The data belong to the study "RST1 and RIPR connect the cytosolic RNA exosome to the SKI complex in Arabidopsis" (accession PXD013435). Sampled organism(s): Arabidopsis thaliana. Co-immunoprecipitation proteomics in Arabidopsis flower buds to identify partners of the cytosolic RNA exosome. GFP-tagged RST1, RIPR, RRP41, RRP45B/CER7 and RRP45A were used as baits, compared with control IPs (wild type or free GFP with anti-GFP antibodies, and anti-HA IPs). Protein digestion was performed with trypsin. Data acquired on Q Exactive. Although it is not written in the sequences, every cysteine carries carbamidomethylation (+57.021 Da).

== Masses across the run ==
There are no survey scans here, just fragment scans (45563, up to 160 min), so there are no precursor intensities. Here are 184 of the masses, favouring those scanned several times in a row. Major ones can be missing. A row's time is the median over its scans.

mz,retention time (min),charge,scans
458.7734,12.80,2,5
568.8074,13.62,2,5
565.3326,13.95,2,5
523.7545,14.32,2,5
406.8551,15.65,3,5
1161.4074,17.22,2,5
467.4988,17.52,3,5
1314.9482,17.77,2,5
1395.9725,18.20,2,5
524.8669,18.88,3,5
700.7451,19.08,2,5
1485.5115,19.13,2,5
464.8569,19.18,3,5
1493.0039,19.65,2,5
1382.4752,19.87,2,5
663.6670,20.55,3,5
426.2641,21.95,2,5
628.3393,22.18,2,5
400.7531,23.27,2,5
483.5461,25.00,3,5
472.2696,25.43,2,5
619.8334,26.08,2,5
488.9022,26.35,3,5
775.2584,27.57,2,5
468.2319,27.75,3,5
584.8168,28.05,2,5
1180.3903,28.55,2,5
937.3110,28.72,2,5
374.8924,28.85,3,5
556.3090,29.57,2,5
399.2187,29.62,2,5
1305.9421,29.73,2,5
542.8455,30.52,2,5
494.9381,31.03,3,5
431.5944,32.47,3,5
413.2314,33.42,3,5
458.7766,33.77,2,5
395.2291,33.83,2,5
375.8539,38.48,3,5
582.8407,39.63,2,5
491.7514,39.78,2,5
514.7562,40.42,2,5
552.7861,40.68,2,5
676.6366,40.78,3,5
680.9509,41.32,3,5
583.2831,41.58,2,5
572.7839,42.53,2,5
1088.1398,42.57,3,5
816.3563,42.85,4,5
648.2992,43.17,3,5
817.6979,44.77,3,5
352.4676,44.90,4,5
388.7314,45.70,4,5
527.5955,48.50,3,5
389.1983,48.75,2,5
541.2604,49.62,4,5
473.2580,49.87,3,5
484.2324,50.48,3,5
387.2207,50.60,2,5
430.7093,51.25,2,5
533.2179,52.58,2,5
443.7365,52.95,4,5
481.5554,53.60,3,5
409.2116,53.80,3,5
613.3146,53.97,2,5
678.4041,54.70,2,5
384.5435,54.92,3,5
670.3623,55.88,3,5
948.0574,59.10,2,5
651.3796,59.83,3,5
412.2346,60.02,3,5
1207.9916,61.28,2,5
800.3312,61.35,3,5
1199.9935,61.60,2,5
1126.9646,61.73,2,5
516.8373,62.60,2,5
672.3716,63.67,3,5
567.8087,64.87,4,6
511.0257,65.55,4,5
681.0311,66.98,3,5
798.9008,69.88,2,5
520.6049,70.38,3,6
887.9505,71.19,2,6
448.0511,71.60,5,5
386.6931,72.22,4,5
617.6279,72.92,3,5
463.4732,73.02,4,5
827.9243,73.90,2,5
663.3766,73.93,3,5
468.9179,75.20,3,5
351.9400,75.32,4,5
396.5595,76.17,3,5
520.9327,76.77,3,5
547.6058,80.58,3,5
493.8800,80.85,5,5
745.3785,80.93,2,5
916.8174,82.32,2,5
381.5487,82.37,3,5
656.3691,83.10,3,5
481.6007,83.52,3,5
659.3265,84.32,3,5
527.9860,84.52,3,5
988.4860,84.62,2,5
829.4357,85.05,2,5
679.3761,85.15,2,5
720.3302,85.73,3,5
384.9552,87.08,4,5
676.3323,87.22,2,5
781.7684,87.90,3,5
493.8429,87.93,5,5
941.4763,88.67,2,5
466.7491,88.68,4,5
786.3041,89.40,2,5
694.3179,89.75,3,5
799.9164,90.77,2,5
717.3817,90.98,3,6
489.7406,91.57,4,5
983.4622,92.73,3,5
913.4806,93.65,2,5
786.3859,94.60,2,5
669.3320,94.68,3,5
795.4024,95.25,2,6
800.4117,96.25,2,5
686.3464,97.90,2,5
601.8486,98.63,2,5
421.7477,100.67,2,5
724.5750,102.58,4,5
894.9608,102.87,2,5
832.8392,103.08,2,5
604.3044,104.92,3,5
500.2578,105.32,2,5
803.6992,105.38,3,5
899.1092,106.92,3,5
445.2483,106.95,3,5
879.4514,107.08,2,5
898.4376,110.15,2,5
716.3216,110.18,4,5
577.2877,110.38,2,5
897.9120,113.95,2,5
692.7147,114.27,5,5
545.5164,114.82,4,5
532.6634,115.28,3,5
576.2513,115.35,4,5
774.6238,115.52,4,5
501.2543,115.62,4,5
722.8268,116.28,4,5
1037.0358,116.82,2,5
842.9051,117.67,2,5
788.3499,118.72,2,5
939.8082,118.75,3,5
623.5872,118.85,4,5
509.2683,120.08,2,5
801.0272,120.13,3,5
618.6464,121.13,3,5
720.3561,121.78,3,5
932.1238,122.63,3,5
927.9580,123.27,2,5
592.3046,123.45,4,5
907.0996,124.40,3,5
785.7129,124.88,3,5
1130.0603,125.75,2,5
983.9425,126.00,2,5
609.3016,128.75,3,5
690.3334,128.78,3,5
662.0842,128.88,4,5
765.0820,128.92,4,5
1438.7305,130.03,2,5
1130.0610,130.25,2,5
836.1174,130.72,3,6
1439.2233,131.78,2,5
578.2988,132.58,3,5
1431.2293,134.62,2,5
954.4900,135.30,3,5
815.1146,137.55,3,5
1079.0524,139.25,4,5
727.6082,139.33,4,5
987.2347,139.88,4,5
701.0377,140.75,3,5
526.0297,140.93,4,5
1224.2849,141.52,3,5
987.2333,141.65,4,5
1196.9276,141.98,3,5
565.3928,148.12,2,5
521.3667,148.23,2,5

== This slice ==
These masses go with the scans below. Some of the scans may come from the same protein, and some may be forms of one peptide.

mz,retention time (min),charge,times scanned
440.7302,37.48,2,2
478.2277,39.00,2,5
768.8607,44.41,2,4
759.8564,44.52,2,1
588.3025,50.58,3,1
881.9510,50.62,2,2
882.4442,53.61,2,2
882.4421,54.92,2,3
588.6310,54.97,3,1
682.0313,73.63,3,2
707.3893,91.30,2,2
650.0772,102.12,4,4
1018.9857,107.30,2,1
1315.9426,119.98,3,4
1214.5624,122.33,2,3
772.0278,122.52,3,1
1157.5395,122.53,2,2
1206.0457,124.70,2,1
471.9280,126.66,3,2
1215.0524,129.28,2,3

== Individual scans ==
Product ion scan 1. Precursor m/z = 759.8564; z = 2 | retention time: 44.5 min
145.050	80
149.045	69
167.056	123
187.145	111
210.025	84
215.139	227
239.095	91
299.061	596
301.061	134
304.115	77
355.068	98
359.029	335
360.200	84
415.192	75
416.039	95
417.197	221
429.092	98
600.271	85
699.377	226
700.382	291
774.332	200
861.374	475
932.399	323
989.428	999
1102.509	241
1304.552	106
Proposed sequence: LTSDLGASSSGGAN[-17.0265]NGK (very weak, 35%); or LTSDLGASSSGGANN[-17.0265]GK (very weak, 35%)
These differ only in where the modification sits.
Source protein: Pyrophosphate-energized vacuolar membrane proton pump 1 (AVP1, P31414), if the peptide is right
Interpreted peaks (top candidate):
mz,ion
415.192,y4
600.271,y7
774.332,y9
861.374,y10
932.399,y11
989.428,y12
1102.509,y13
1304.552,y15
215.139,b2
417.197,b4
187.145,a2
304.115,int. TSD

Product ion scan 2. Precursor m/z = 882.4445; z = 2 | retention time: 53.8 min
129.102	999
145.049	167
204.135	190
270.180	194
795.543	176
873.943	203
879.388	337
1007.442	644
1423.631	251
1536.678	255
Proposed sequence: VKLTSDLGASSSGGANN[+0.9840]GK (weak, 55%)
Source protein: Pyrophosphate-energized vacuolar membrane proton pump 1 (AVP1, P31414), if the peptide is right
Interpreted peaks:
mz,ion
204.135,y2
879.388,y10
1007.442,y12
1423.631,y16
129.102,y1-H2O
873.943,parent-NH3 2+

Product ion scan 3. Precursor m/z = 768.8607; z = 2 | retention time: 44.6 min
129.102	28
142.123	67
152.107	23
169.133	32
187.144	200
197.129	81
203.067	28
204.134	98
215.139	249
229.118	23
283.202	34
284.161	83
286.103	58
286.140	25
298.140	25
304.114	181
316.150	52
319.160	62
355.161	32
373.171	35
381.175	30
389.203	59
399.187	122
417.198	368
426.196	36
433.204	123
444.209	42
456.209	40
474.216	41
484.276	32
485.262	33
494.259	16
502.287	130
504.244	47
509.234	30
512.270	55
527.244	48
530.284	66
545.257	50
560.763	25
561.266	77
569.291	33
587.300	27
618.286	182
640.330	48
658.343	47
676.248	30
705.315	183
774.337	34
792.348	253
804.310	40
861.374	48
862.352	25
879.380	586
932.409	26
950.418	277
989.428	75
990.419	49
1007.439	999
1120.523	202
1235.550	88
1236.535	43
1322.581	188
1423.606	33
Proposed sequence: LTSDLGASSSGGANN[+0.9840]GK (very strong, 98%)
Source protein: Pyrophosphate-energized vacuolar membrane proton pump 1 (AVP1, P31414)
Interpreted peaks:
mz,ion
204.134,y2
319.160,y3
433.204,y4
504.244,y5
561.266,y6
618.286,y7
705.315,y8
792.348,y9
879.380,y10
950.418,y11
1007.439,y12
1120.523,y13
560.763,y13 2+
1235.550,y14
1322.581,y15
215.139,b2
417.198,b4
530.284,b5
587.300,b6
658.343,b7
129.102,y1-H2O
774.337,y9-H2O
861.374,y10-H2O
862.352,y10-NH3
932.409,y11-H2O
989.428,y12-H2O
990.419,y12-NH3
197.129,b2-H2O
284.161,b3-H2O
399.187,b4-H2O
512.270,b5-H2O
569.291,b6-H2O
640.330,b7-H2O
187.144,a2
389.203,a4
502.287,a5
203.067,int. SD
229.118,int. DL
286.103,int. TSD-H2O
286.140,int. DLG
298.140,int. SDL-H2O
304.114,int. TSD
316.150,int. SDL
373.171,int. SDLG

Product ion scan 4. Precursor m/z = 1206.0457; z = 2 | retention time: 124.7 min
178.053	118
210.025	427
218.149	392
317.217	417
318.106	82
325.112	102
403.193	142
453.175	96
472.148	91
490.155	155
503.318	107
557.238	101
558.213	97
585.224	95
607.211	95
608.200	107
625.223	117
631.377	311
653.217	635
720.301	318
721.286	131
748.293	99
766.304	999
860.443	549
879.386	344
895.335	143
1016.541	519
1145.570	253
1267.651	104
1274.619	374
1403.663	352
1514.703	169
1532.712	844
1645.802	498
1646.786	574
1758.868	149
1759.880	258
Proposed sequence: N[-17.0265]GYGDYLIEEEEGVNDQSVVAK (moderate, 70%)
Source protein: Pyrophosphate-energized vacuolar membrane proton pump 1 (AVP1, P31414), if the peptide is right
Interpreted peaks:
mz,ion
218.149,y2
317.217,y3
503.318,y5
631.377,y6
860.443,y8
1016.541,y10
1145.570,y11
1274.619,y12
1403.663,y13
1532.712,y14
1645.802,y15
1758.868,y16
318.106,b3
490.155,b5
653.217,b6
766.304,b7
879.386,b8
1514.703,y14-H2O
472.148,b5-H2O
748.293,b7-H2O
625.223,a6
1759.880,y16 13C

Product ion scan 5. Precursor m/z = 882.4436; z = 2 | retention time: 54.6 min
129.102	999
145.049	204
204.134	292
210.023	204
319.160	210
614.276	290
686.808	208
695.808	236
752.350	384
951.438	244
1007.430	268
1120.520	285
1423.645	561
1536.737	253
Compared with scan 3, this peptide measures about 227.17 Da heavier. Shared peaks include that scan's y2, y3, y12 and y13.
Proposed sequence: VKLTSDLGASSSGGANN[+0.9840]GK (strong, 85%)
Source protein: Pyrophosphate-energized vacuolar membrane proton pump 1 (AVP1, P31414)
Interpreted peaks:
mz,ion
204.134,y2
319.160,y3
1007.430,y12
1120.520,y13
1423.645,y16
1536.737,y17
129.102,y1-H2O

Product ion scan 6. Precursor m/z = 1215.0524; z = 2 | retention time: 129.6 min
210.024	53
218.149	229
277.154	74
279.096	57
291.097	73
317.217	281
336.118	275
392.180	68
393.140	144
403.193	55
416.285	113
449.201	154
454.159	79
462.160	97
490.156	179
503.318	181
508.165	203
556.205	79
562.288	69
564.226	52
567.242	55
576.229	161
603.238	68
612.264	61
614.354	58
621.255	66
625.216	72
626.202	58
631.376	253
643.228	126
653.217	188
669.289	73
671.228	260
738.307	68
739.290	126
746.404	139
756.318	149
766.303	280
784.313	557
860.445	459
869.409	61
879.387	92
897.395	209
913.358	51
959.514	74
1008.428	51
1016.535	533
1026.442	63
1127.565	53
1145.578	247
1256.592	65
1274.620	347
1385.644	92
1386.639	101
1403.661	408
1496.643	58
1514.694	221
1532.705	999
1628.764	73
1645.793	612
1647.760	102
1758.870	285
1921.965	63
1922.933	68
Proposed sequence: N[+0.9840]GYGDYLIEEEEGVNDQSVVAK (very strong, 99%)
Source protein: Pyrophosphate-energized vacuolar membrane proton pump 1 (AVP1, P31414)
Interpreted peaks:
mz,ion
218.149,y2
317.217,y3
416.285,y4
503.318,y5
631.376,y6
746.404,y7
860.445,y8
959.514,y9
1016.535,y10
1145.578,y11
1274.620,y12
1403.661,y13
1532.705,y14
1645.793,y15
1758.870,y16
336.118,b3
393.140,b4
508.165,b5
671.228,b6
784.313,b7
897.395,b8
1026.442,b9
614.354,y6-NH3
1127.565,y11-H2O
1385.644,y13-H2O
1386.639,y13-NH3
1514.694,y14-H2O
1628.764,y15-NH3
490.156,b5-H2O
653.217,b6-H2O
766.303,b7-H2O
879.387,b8-H2O
1008.428,b9-H2O
756.318,a7
277.154,int. YL
279.096,int. DY
392.180,int. DYL
449.201,int. GDYL

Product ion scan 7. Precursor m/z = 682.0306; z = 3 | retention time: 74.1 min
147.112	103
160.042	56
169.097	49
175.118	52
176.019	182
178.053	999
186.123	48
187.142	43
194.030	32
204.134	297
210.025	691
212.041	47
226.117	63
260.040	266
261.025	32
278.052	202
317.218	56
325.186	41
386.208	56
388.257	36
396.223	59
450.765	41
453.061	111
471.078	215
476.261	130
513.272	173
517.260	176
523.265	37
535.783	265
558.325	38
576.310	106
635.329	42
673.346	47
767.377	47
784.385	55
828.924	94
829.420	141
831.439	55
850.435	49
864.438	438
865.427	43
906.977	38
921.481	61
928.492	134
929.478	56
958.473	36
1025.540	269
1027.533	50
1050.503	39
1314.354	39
Proposed sequence: IRERTDALDAAGNTTAAIGK (strong, 90%)
Source protein: Pyrophosphate-energized vacuolar membrane proton pump 1 (AVP1, P31414)
Interpreted peaks:
mz,ion
147.112,y1
204.134,y2
317.218,y3
388.257,y4
386.208,b6 2+
535.783,b9 2+
635.329,b12 2+
828.924,b16 2+
864.438,b17 2+
186.123,y2-H2O
784.385,b15-H2O 2+
829.420,b16 2+ 13C

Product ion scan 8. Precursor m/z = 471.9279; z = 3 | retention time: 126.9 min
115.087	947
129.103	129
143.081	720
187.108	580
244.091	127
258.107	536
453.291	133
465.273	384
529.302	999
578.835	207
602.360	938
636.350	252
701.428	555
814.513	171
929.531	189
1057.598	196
Proposed sequence: AADVGADLVGKIER (very strong, 99%)
Source protein: Pyrophosphate-energized vacuolar membrane proton pump 1 (AVP1, P31414)
Interpreted peaks:
mz,ion
602.360,y5
701.428,y6
814.513,y7
929.531,y8
465.273,y8 2+
1057.598,y10
529.302,y10 2+
578.835,y11 2+
636.350,y12 2+
143.081,b2
258.107,b3
115.087,a2
244.091,int. GAD

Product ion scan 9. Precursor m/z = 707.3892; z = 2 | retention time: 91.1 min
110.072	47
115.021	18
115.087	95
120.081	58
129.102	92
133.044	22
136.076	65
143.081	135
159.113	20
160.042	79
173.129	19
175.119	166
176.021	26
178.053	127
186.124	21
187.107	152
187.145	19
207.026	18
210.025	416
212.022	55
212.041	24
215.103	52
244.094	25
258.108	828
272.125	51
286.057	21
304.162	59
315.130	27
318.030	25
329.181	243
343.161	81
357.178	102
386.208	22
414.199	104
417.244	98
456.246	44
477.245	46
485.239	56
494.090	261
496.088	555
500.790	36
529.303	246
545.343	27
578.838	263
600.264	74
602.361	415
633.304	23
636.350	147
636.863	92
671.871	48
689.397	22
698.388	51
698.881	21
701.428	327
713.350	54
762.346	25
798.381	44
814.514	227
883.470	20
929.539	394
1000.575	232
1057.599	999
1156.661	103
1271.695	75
The same neutral mass as scan 8, at another charge, but 36 min earlier. Shared peaks include that scan's y5, y6, y7, y8, y10, y10 2+, y11 2+ and y12 2+.
Proposed sequence: AADVGADLVGKIER (very strong, 99%)
Source protein: Pyrophosphate-energized vacuolar membrane proton pump 1 (AVP1, P31414)
Interpreted peaks:
mz,ion
175.119,y1
304.162,y2
417.244,y3
545.343,y4
602.361,y5
701.428,y6
814.514,y7
929.539,y8
1000.575,y9
500.790,y9 2+
1057.599,y10
529.303,y10 2+
1156.661,y11
578.838,y11 2+
1271.695,y12
636.350,y12 2+
671.871,y13 2+
143.081,b2
258.108,b3
357.178,b4
414.199,b5
485.239,b6
600.264,b7
713.350,b8
115.087,a2
329.181,a4
698.388,parent-H2O 2+
698.881,parent-NH3 2+
186.124,int. GK
187.107,int. DV-CO
215.103,int. DV
244.094,int. GAD
272.125,int. DVG
343.161,int. ADVG

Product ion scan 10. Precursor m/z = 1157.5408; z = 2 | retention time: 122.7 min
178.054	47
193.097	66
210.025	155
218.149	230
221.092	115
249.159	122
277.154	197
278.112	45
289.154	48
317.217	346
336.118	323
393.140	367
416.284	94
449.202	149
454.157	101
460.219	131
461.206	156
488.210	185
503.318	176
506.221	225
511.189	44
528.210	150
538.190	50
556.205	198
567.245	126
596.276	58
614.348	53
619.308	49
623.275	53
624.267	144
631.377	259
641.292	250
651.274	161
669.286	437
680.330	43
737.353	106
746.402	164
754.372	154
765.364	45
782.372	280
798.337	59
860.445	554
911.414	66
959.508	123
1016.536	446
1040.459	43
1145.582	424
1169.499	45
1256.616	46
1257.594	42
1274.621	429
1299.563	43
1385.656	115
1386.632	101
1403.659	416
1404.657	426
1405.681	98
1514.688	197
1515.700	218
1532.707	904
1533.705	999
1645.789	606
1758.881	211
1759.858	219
Against scan 6, this peptide measures about 115.02 Da lighter. Shared peaks include that scan's y9, y10, y11, y12, y13, y14, y15 and y16. Shifted by that mass: that scan's b3 to 221.092 (b2 here), b4 to 278.112 (b3 here), b5 to 393.140 (b4 here), b6 to 556.205 (b5 here), b7 to 669.286 (b6 here).
Proposed sequence: GYGDYLIEEEEGVNDQSVVAK (very strong, 99%)
Source protein: Pyrophosphate-energized vacuolar membrane proton pump 1 (AVP1, P31414)
Interpreted peaks:
mz,ion
218.149,y2
317.217,y3
416.284,y4
503.318,y5
631.377,y6
746.402,y7
860.445,y8
959.508,y9
1016.536,y10
1145.582,y11
1274.621,y12
1403.659,y13
1532.707,y14
1645.789,y15
1758.881,y16
221.092,b2
278.112,b3
393.140,b4
556.205,b5
669.286,b6
782.372,b7
911.414,b8
1040.459,b9
1169.499,b10
614.348,y6-NH3
1256.616,y12-H2O
1257.594,y12-NH3
1385.656,y13-H2O
1386.632,y13-NH3
1514.688,y14-H2O
538.190,b5-H2O
651.274,b6-H2O
193.097,a2
528.210,a5
641.292,a6
754.372,a7
249.159,int. YL-CO
277.154,int. YL
336.118,int. YGD
449.202,int. GDYL
1404.657,y13 13C
1515.700,y14-H2O 13C
1533.705,y14 13C

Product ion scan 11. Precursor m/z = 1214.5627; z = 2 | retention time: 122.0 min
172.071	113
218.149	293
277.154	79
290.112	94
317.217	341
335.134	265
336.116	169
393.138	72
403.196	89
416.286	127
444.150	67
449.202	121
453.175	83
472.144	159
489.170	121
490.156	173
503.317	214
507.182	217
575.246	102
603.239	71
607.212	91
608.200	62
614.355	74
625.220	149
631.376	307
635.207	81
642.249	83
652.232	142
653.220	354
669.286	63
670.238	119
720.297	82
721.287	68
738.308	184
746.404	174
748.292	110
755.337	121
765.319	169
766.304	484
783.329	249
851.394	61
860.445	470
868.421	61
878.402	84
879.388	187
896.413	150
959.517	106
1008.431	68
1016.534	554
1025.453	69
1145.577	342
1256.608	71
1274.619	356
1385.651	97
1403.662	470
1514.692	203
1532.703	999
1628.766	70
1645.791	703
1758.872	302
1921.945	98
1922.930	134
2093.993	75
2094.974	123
Compared with scan 6, the neutral mass is about 0.98 Da lighter. The peaks in common include scan 6's y9, y10, y11, y12, y13, y14, y15 and y16. Moved by the same mass: scan 6's b3 to 335.134, b5 to 507.182, b7 to 783.329, b8 to 896.413, b9 to 1025.453.
Proposed sequence: NGYGDYLIEEEEGVNDQSVVAK (very strong, 99%)
Source protein: Pyrophosphate-energized vacuolar membrane proton pump 1 (AVP1, P31414)
Interpreted peaks:
mz,ion
218.149,y2
317.217,y3
416.286,y4
503.317,y5
631.376,y6
746.404,y7
860.445,y8
959.517,y9
1016.534,y10
1145.577,y11
1274.619,y12
1403.662,y13
1532.703,y14
1645.791,y15
1758.872,y16
1921.945,y17
2093.993,y19
172.071,b2
335.134,b3
507.182,b5
783.329,b7
896.413,b8
1025.453,b9
614.355,y6-NH3
1256.608,y12-H2O
1385.651,y13-H2O
1514.692,y14-H2O
1628.766,y15-NH3
489.170,b5-H2O
490.156,b5-NH3
652.232,b6-H2O
653.220,b6-NH3
765.319,b7-H2O
766.304,b7-NH3
878.402,b8-H2O
879.388,b8-NH3
1008.431,b9-NH3
755.337,a7
868.421,a8
277.154,int. YL
336.116,int. YGD
393.138,int. GYGD
449.202,int. GDYL

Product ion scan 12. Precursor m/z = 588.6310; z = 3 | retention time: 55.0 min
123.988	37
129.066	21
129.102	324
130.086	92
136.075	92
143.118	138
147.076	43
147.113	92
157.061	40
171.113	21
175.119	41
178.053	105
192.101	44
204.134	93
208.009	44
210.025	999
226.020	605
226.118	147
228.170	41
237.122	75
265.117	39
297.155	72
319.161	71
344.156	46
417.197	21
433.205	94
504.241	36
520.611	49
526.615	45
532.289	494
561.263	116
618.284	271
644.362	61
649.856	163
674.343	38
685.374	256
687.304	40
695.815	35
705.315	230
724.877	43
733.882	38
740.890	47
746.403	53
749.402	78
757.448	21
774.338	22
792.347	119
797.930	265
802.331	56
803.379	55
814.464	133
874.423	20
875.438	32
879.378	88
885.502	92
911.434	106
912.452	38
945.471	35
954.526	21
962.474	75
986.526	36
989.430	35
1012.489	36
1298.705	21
Compared with scan 3, the neutral mass is about 227.16 Da heavier. Shared peaks include that scan's y3, y4, y5, y6, y7, y8, y9 and y10. Moved by the same mass: scan 3's b4 to 644.362 (b6 here), b5 to 757.448 (b7 here), b6 to 814.464 (b8 here), b7 to 885.502 (b9 here).
Proposed sequence: VKLTSDLGASSSGGANN[+0.9840]GK (very strong, 98%)
Source protein: Pyrophosphate-energized vacuolar membrane proton pump 1 (AVP1, P31414)
Interpreted peaks:
mz,ion
147.113,y1
204.134,y2
319.161,y3
433.205,y4
504.241,y5
561.263,y6
618.284,y7
705.315,y8
792.347,y9
879.378,y10
228.170,b2
644.362,b6
757.448,b7
814.464,b8
885.502,b9
129.102,y1-H2O
130.086,y1-NH3
687.304,y8-H2O
344.156,y8-H2O 2+
774.338,y9-H2O
989.430,y12-H2O
954.526,b10-H2O
417.197,int. LTSD

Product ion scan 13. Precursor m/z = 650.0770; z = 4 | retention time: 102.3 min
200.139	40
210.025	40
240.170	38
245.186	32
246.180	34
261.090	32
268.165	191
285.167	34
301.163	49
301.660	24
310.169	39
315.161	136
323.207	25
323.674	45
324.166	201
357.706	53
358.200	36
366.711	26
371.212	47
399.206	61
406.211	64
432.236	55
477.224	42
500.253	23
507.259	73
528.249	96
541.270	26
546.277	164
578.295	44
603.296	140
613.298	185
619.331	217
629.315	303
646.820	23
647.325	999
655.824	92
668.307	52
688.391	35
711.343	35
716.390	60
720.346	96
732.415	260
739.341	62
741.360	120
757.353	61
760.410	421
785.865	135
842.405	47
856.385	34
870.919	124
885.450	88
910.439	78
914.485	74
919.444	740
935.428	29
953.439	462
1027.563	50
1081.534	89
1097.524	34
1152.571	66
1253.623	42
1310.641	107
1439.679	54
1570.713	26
Proposed sequence: RQFNTIPGLMEGTAKPDYATCVK (very strong, 99%)
Source protein: Pyrophosphate-energized vacuolar membrane proton pump 1 (AVP1, P31414)
Interpreted peaks:
mz,ion
246.180,y2
406.211,y3
507.259,y4
578.295,y5
741.360,y6
856.385,y7
953.439,y8
477.224,y8 2+
1081.534,y9
541.270,y9 2+
1152.571,y10
1253.623,y11
1310.641,y12
655.824,y12 2+
1439.679,y13
720.346,y13 2+
1570.713,y14
785.865,y14 2+
842.405,y15 2+
870.919,y16 2+
919.444,y17 2+
613.298,y17 3+
285.167,b2
432.236,b3
546.277,b4
647.325,b5
324.166,b5 2+
760.410,b6
914.485,b8
1027.563,b9
935.428,y8-H2O
646.820,y12-H2O 2+
711.343,y13-H2O 2+
910.439,y17-H2O 2+
629.315,b5-H2O
315.161,b5-H2O 2+
619.331,a5
732.415,a6
200.139,int. AK
261.090,int. ME
268.165,int. IPG
399.206,int. PGLM
528.249,int. PGLME

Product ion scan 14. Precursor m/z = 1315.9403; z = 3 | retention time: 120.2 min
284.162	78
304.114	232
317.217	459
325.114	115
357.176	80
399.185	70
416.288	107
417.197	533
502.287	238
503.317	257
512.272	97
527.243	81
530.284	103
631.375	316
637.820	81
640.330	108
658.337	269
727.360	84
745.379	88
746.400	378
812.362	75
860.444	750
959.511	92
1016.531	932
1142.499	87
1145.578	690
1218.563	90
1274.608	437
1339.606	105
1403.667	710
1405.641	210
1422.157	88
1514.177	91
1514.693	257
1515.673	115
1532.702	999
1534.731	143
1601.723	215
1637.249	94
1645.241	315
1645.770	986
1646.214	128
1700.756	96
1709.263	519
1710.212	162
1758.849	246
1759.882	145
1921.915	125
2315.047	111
Proposed sequence: LTSDLGASSSGGANNGKN[+0.9840]GYGDYLIEEEEGVNDQSVVAK (weak, 45%); or LTSDLGASSSGGANN[+0.9840]GKNGYGDYLIEEEEGVNDQSVVAK (weak, 40%)
Source protein: Pyrophosphate-energized vacuolar membrane proton pump 1 (AVP1, P31414)
Interpreted peaks (top candidate):
mz,ion
317.217,y3
416.288,y4
503.317,y5
631.375,y6
746.400,y7
860.444,y8
959.511,y9
1016.531,y10
1145.578,y11
1274.608,y12
637.820,y12 2+
1403.667,y13
1532.702,y14
1645.770,y15
1758.849,y16
1921.915,y17
1514.177,y29 2+
417.197,b4
530.284,b5
658.337,b7
745.379,b8
1218.563,b14
1514.693,y14-H2O
1515.673,y14-NH3
284.162,b3-H2O
399.185,b4-H2O
512.272,b5-H2O
640.330,b7-H2O
727.360,b8-H2O
1142.499,b24-NH3 2+
502.287,a5
304.114,int. TSD
357.176,int. DLGA

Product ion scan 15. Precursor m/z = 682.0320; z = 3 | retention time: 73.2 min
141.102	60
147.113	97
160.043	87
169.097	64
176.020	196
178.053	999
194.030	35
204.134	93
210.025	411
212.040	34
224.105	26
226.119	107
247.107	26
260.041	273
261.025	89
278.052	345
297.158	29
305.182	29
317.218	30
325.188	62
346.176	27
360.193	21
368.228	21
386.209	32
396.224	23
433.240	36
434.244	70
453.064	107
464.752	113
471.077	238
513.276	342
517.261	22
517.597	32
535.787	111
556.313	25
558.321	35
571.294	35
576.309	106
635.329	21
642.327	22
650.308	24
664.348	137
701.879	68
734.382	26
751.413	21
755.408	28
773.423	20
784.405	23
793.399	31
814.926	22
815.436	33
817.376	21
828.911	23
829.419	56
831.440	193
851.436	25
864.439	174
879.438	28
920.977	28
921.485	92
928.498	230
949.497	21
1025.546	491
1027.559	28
Same precursor as scan 7. Shared peaks include that scan's b6 2+, b9 2+, b12 2+, b16 2+, b17 2+, y1, y2 and y3.
Proposed sequence: IRERTDALDAAGNTTAAIGK (strong, 90%)
Source protein: Pyrophosphate-energized vacuolar membrane proton pump 1 (AVP1, P31414)
Interpreted peaks:
mz,ion
147.113,y1
204.134,y2
317.218,y3
386.209,b6 2+
535.787,b9 2+
635.329,b12 2+
793.399,b15 2+
828.911,b16 2+
864.439,b17 2+
920.977,b18 2+
949.497,b19 2+
879.438,y18-NH3 2+

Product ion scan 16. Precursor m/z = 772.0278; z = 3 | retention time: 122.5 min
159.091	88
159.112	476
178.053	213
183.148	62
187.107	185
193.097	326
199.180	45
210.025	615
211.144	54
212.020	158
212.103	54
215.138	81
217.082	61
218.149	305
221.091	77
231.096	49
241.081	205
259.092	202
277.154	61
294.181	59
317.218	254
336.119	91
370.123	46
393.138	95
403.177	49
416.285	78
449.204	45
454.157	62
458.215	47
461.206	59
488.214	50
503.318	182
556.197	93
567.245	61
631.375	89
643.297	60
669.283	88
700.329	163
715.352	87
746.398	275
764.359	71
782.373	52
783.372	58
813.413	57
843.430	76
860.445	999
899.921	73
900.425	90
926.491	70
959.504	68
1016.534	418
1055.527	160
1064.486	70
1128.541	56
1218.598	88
The same neutral mass as scan 10, in a different charge state and at about the same time. Recurring here: that scan's y3, y4, y5, y6, y7, y8, y9 and y10.
Proposed sequence: GYGDYLIEEEEGVNDQSVVAK (very strong, 99%)
Source protein: Pyrophosphate-energized vacuolar membrane proton pump 1 (AVP1, P31414)
Interpreted peaks:
mz,ion
218.149,y2
317.218,y3
159.112,y3 2+
416.285,y4
503.318,y5
631.375,y6
746.398,y7
860.445,y8
959.504,y9
1016.534,y10
221.091,b2
393.138,b4
556.197,b5
669.283,b6
782.373,b7
1128.541,y11-NH3
764.359,b7-H2O
193.097,a2
187.107,int. SV
231.096,int. EE-CO
241.081,int. EE-H2O
259.092,int. EE
277.154,int. YL
336.119,int. YGD
449.204,int. GDYL

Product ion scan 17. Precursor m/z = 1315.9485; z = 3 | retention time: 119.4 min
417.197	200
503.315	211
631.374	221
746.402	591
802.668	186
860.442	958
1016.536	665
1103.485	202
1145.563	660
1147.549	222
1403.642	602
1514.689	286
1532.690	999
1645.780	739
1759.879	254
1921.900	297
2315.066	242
Proposed sequence: LTSDLGASSSGGANNGKNGYGDYLIEEEEGVNDQSVVAK via the M+1 peak (weak, 45%); or LTSDLGASSSGGANNGKN[+0.9840]GYGDYLIEEEEGVNDQSVVAK (very weak, 20%); or LTSDLGASSSGGANN[+0.9840]GKNGYGDYLIEEEEGVNDQSVVAK (very weak, 20%)
Deamidation and a 13C precursor both add about 1 Da.
Source protein: Pyrophosphate-energized vacuolar membrane proton pump 1 (AVP1, P31414)
Interpreted peaks (top candidate):
mz,ion
503.315,y5
631.374,y6
746.402,y7
860.442,y8
1016.536,y10
1145.563,y11
1403.642,y13
1532.690,y14
1645.780,y15
1921.900,y17
417.197,b4
1514.689,y14-H2O

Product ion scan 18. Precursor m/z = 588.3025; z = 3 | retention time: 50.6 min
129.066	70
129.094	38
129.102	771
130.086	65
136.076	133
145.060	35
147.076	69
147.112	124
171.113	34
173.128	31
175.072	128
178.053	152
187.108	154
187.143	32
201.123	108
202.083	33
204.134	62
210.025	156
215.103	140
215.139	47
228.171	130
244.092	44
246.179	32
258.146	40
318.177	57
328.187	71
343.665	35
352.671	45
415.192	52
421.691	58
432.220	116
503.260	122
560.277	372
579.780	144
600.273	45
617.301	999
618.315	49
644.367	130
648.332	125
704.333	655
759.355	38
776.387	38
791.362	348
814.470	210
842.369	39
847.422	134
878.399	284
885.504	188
Compared with scan 12, this peptide measures about 0.99 Da lighter. Shared peaks include that scan's b2, b6, b8, b9, y1 and y2. Shifted by that mass: scan 12's y3 to 318.177, y4 to 432.220, y5 to 503.260, y6 to 560.277, y7 to 617.301.
Proposed sequence: VKLTSDLGASSSGGANNGK (very strong, 99%)
Source protein: Pyrophosphate-energized vacuolar membrane proton pump 1 (AVP1, P31414)
Interpreted peaks:
mz,ion
147.112,y1
204.134,y2
318.177,y3
432.220,y4
503.260,y5
560.277,y6
617.301,y7
704.333,y8
352.671,y8 2+
791.362,y9
878.399,y10
228.171,b2
644.367,b6
814.470,b8
885.504,b9
129.102,y1-H2O
130.086,y1-NH3
187.108,y2-NH3
415.192,y4-NH3
600.273,y7-NH3
343.665,y8-H2O 2+
759.355,y17-H2O 2+
129.066,int. GA
145.060,int. SG
147.076,int. SS-CO
171.113,int. LG
175.072,int. SS
187.143,int. LT-CO
202.083,int. SGG
215.139,int. LT
Apparently also in the isolation window: DVIAQAQSGTGK, 2+, precursor 587.81. Ions: b2 215.103, b3 328.187, y7 648.332, y8 776.387, y9 847.422

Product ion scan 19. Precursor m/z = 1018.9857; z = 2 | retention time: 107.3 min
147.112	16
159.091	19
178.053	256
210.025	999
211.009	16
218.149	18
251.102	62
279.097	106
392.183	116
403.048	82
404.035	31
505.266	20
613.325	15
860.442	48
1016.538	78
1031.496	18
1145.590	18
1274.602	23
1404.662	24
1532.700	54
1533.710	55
Relative to scan 16, the neutral mass is about 277.10 Da lighter. Recurring here: that scan's y2, y8 and y10. Moved by the same mass: scan 16's b5 to 279.097 (b2 here), b6 to 392.183 (b3 here), b7 to 505.266 (b4 here).
Proposed sequence: DYLIEEEEGVNDQSVVAK (very strong, 99%)
Source protein: Pyrophosphate-energized vacuolar membrane proton pump 1 (AVP1, P31414)
Interpreted peaks:
mz,ion
147.112,y1
218.149,y2
860.442,y8
1016.538,y10
1145.590,y11
1274.602,y12
1532.700,y14
279.097,b2
392.183,b3
505.266,b4
251.102,a2
1533.710,y14 13C

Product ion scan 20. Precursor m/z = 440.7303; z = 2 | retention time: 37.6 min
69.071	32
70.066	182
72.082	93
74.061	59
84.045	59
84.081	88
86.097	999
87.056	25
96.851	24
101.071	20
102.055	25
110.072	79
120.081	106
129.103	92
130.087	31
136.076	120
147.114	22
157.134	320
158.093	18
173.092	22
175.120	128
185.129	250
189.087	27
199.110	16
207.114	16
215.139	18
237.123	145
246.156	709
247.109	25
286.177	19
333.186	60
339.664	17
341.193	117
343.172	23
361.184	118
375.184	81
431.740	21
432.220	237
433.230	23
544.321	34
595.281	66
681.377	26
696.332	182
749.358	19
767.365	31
Proposed sequence: IATYAN[+0.9840]AR (very strong, 99%)
Source protein: Pyrophosphate-energized vacuolar membrane proton pump 1 (AVP1, P31414)
Interpreted peaks:
mz,ion
175.120,y1
246.156,y2
361.184,y3
432.220,y4
595.281,y5
696.332,y6
767.365,y7
185.129,b2
286.177,b3
158.093,y1-NH3
343.172,y3-H2O
339.664,y6-H2O 2+
749.358,y7-H2O
375.184,y7-H2O 2+
157.134,a2
173.092,int. AT
74.061,imm(T)
86.097,imm(L/I)
136.076,imm(Y)

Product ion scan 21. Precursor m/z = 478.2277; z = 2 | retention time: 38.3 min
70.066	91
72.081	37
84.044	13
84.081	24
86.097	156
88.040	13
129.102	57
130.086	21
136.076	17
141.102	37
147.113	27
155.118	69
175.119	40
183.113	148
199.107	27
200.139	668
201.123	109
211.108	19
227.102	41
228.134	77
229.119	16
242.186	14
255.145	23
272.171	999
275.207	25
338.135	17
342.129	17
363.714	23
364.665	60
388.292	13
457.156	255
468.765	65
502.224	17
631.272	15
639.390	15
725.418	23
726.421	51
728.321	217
Proposed sequence: NIPEDDPR (very strong, 99%)
Source protein: Pyrophosphate-energized vacuolar membrane proton pump 1 (AVP1, P31414)
Interpreted peaks:
mz,ion
175.119,y1
272.171,y2
502.224,y4
631.272,y5
728.321,y6
364.665,y6 2+
228.134,b2
255.145,y2-NH3
211.108,b2-NH3
200.139,a2
199.107,int. PE-CO
227.102,int. PE
342.129,int. PED
457.156,int. PEDD
70.066,imm(P)
84.044,imm(E-H2O)
86.097,imm(L/I)
88.040,imm(D)

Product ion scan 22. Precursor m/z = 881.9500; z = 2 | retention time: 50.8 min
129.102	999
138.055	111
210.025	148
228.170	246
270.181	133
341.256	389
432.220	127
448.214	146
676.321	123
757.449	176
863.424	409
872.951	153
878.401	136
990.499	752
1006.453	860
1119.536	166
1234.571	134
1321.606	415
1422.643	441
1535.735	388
Same neutral mass as scan 18, at another charge and at about the same time. Shared peaks include that scan's b2, y4 and y10.
Proposed sequence: VKLTSDLGASSSGGANNGK (strong, 90%)
Source protein: Pyrophosphate-energized vacuolar membrane proton pump 1 (AVP1, P31414)
Interpreted peaks:
mz,ion
432.220,y4
878.401,y10
1006.453,y12
1119.536,y13
1234.571,y14
1321.606,y15
1422.643,y16
1535.735,y17
228.170,b2
341.256,b3
757.449,b7
129.102,y1-H2O
872.951,parent-H2O 2+

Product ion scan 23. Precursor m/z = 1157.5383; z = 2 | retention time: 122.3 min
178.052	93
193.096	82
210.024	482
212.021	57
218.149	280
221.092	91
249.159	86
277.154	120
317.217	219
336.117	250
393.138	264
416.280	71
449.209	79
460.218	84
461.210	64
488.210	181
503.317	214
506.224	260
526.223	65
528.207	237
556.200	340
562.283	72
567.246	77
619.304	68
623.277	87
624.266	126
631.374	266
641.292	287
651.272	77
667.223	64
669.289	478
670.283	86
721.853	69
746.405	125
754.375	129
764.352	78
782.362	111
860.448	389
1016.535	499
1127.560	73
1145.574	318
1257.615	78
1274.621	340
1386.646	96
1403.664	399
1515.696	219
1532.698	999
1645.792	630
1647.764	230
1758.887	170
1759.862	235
Same neutral mass as scan 16, at another charge and at about the same time. Shared peaks include that scan's y2, y3, y4, y5, y6, y7, y8 and y10.
Proposed sequence: GYGDYLIEEEEGVNDQSVVAK (very strong, 99%)
Source protein: Pyrophosphate-energized vacuolar membrane proton pump 1 (AVP1, P31414)
Interpreted peaks:
mz,ion
218.149,y2
317.217,y3
416.280,y4
503.317,y5
631.374,y6
746.405,y7
860.448,y8
1016.535,y10
1145.574,y11
1274.621,y12
1403.664,y13
1532.698,y14
1645.792,y15
1758.887,y16
221.092,b2
393.138,b4
556.200,b5
669.289,b6
782.362,b7
1127.560,y11-H2O
1386.646,y13-NH3
1515.696,y14-NH3
651.272,b6-H2O
764.352,b7-H2O
193.096,a2
528.207,a5
641.292,a6
754.375,a7
249.159,int. YL-CO
277.154,int. YL
336.117,int. YGD

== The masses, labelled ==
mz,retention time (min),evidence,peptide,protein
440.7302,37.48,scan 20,IATYAN[+0.9840]AR,AVP1
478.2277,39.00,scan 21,NIPEDDPR,AVP1
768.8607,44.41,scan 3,LTSDLGASSSGGANN[+0.9840]GK,AVP1
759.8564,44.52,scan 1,LTSDLGASSSGGAN[-17.0265]NGK (only a guess),"AVP1, if the peptide is right"
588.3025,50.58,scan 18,VKLTSDLGASSSGGANNGK,AVP1
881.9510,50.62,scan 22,VKLTSDLGASSSGGANNGK,AVP1
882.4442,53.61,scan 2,VKLTSDLGASSSGGANN[+0.9840]GK (uncertain),"AVP1, if the peptide is right"
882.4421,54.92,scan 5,VKLTSDLGASSSGGANN[+0.9840]GK,AVP1
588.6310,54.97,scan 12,VKLTSDLGASSSGGANN[+0.9840]GK,AVP1
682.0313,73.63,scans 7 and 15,IRERTDALDAAGNTTAAIGK,AVP1
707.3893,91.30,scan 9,AADVGADLVGKIER,AVP1
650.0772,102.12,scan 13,RQFNTIPGLMEGTAKPDYATCVK,AVP1
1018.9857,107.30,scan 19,DYLIEEEEGVNDQSVVAK,AVP1
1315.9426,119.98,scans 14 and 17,LTSDLGASSSGGANNGKN[+0.9840]GYGDYLIEEEEGVNDQSVVAK (uncertain),AVP1
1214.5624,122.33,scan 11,NGYGDYLIEEEEGVNDQSVVAK,AVP1
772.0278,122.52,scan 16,GYGDYLIEEEEGVNDQSVVAK,AVP1
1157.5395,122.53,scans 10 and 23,GYGDYLIEEEEGVNDQSVVAK,AVP1
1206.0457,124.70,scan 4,N[-17.0265]GYGDYLIEEEEGVNDQSVVAK (uncertain),"AVP1, if the peptide is right"
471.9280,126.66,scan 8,AADVGADLVGKIER,AVP1
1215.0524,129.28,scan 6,N[+0.9840]GYGDYLIEEEEGVNDQSVVAK,AVP1

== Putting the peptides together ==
- Scans 3, 5, 6, 7, 8, 9, 10, 11, 12, 13, 14, 15, 16, 17, 18, 19, 20, 21, 22 and 23: 11 peptides of Pyrophosphate-energized vacuolar membrane proton pump 1 (AVP1, P31414). These scans cover residues 37-77, 167-174, 255-276, 526-545 and 614-636 of its 770 residues. Scans 1, 2 and 4 may belong here too.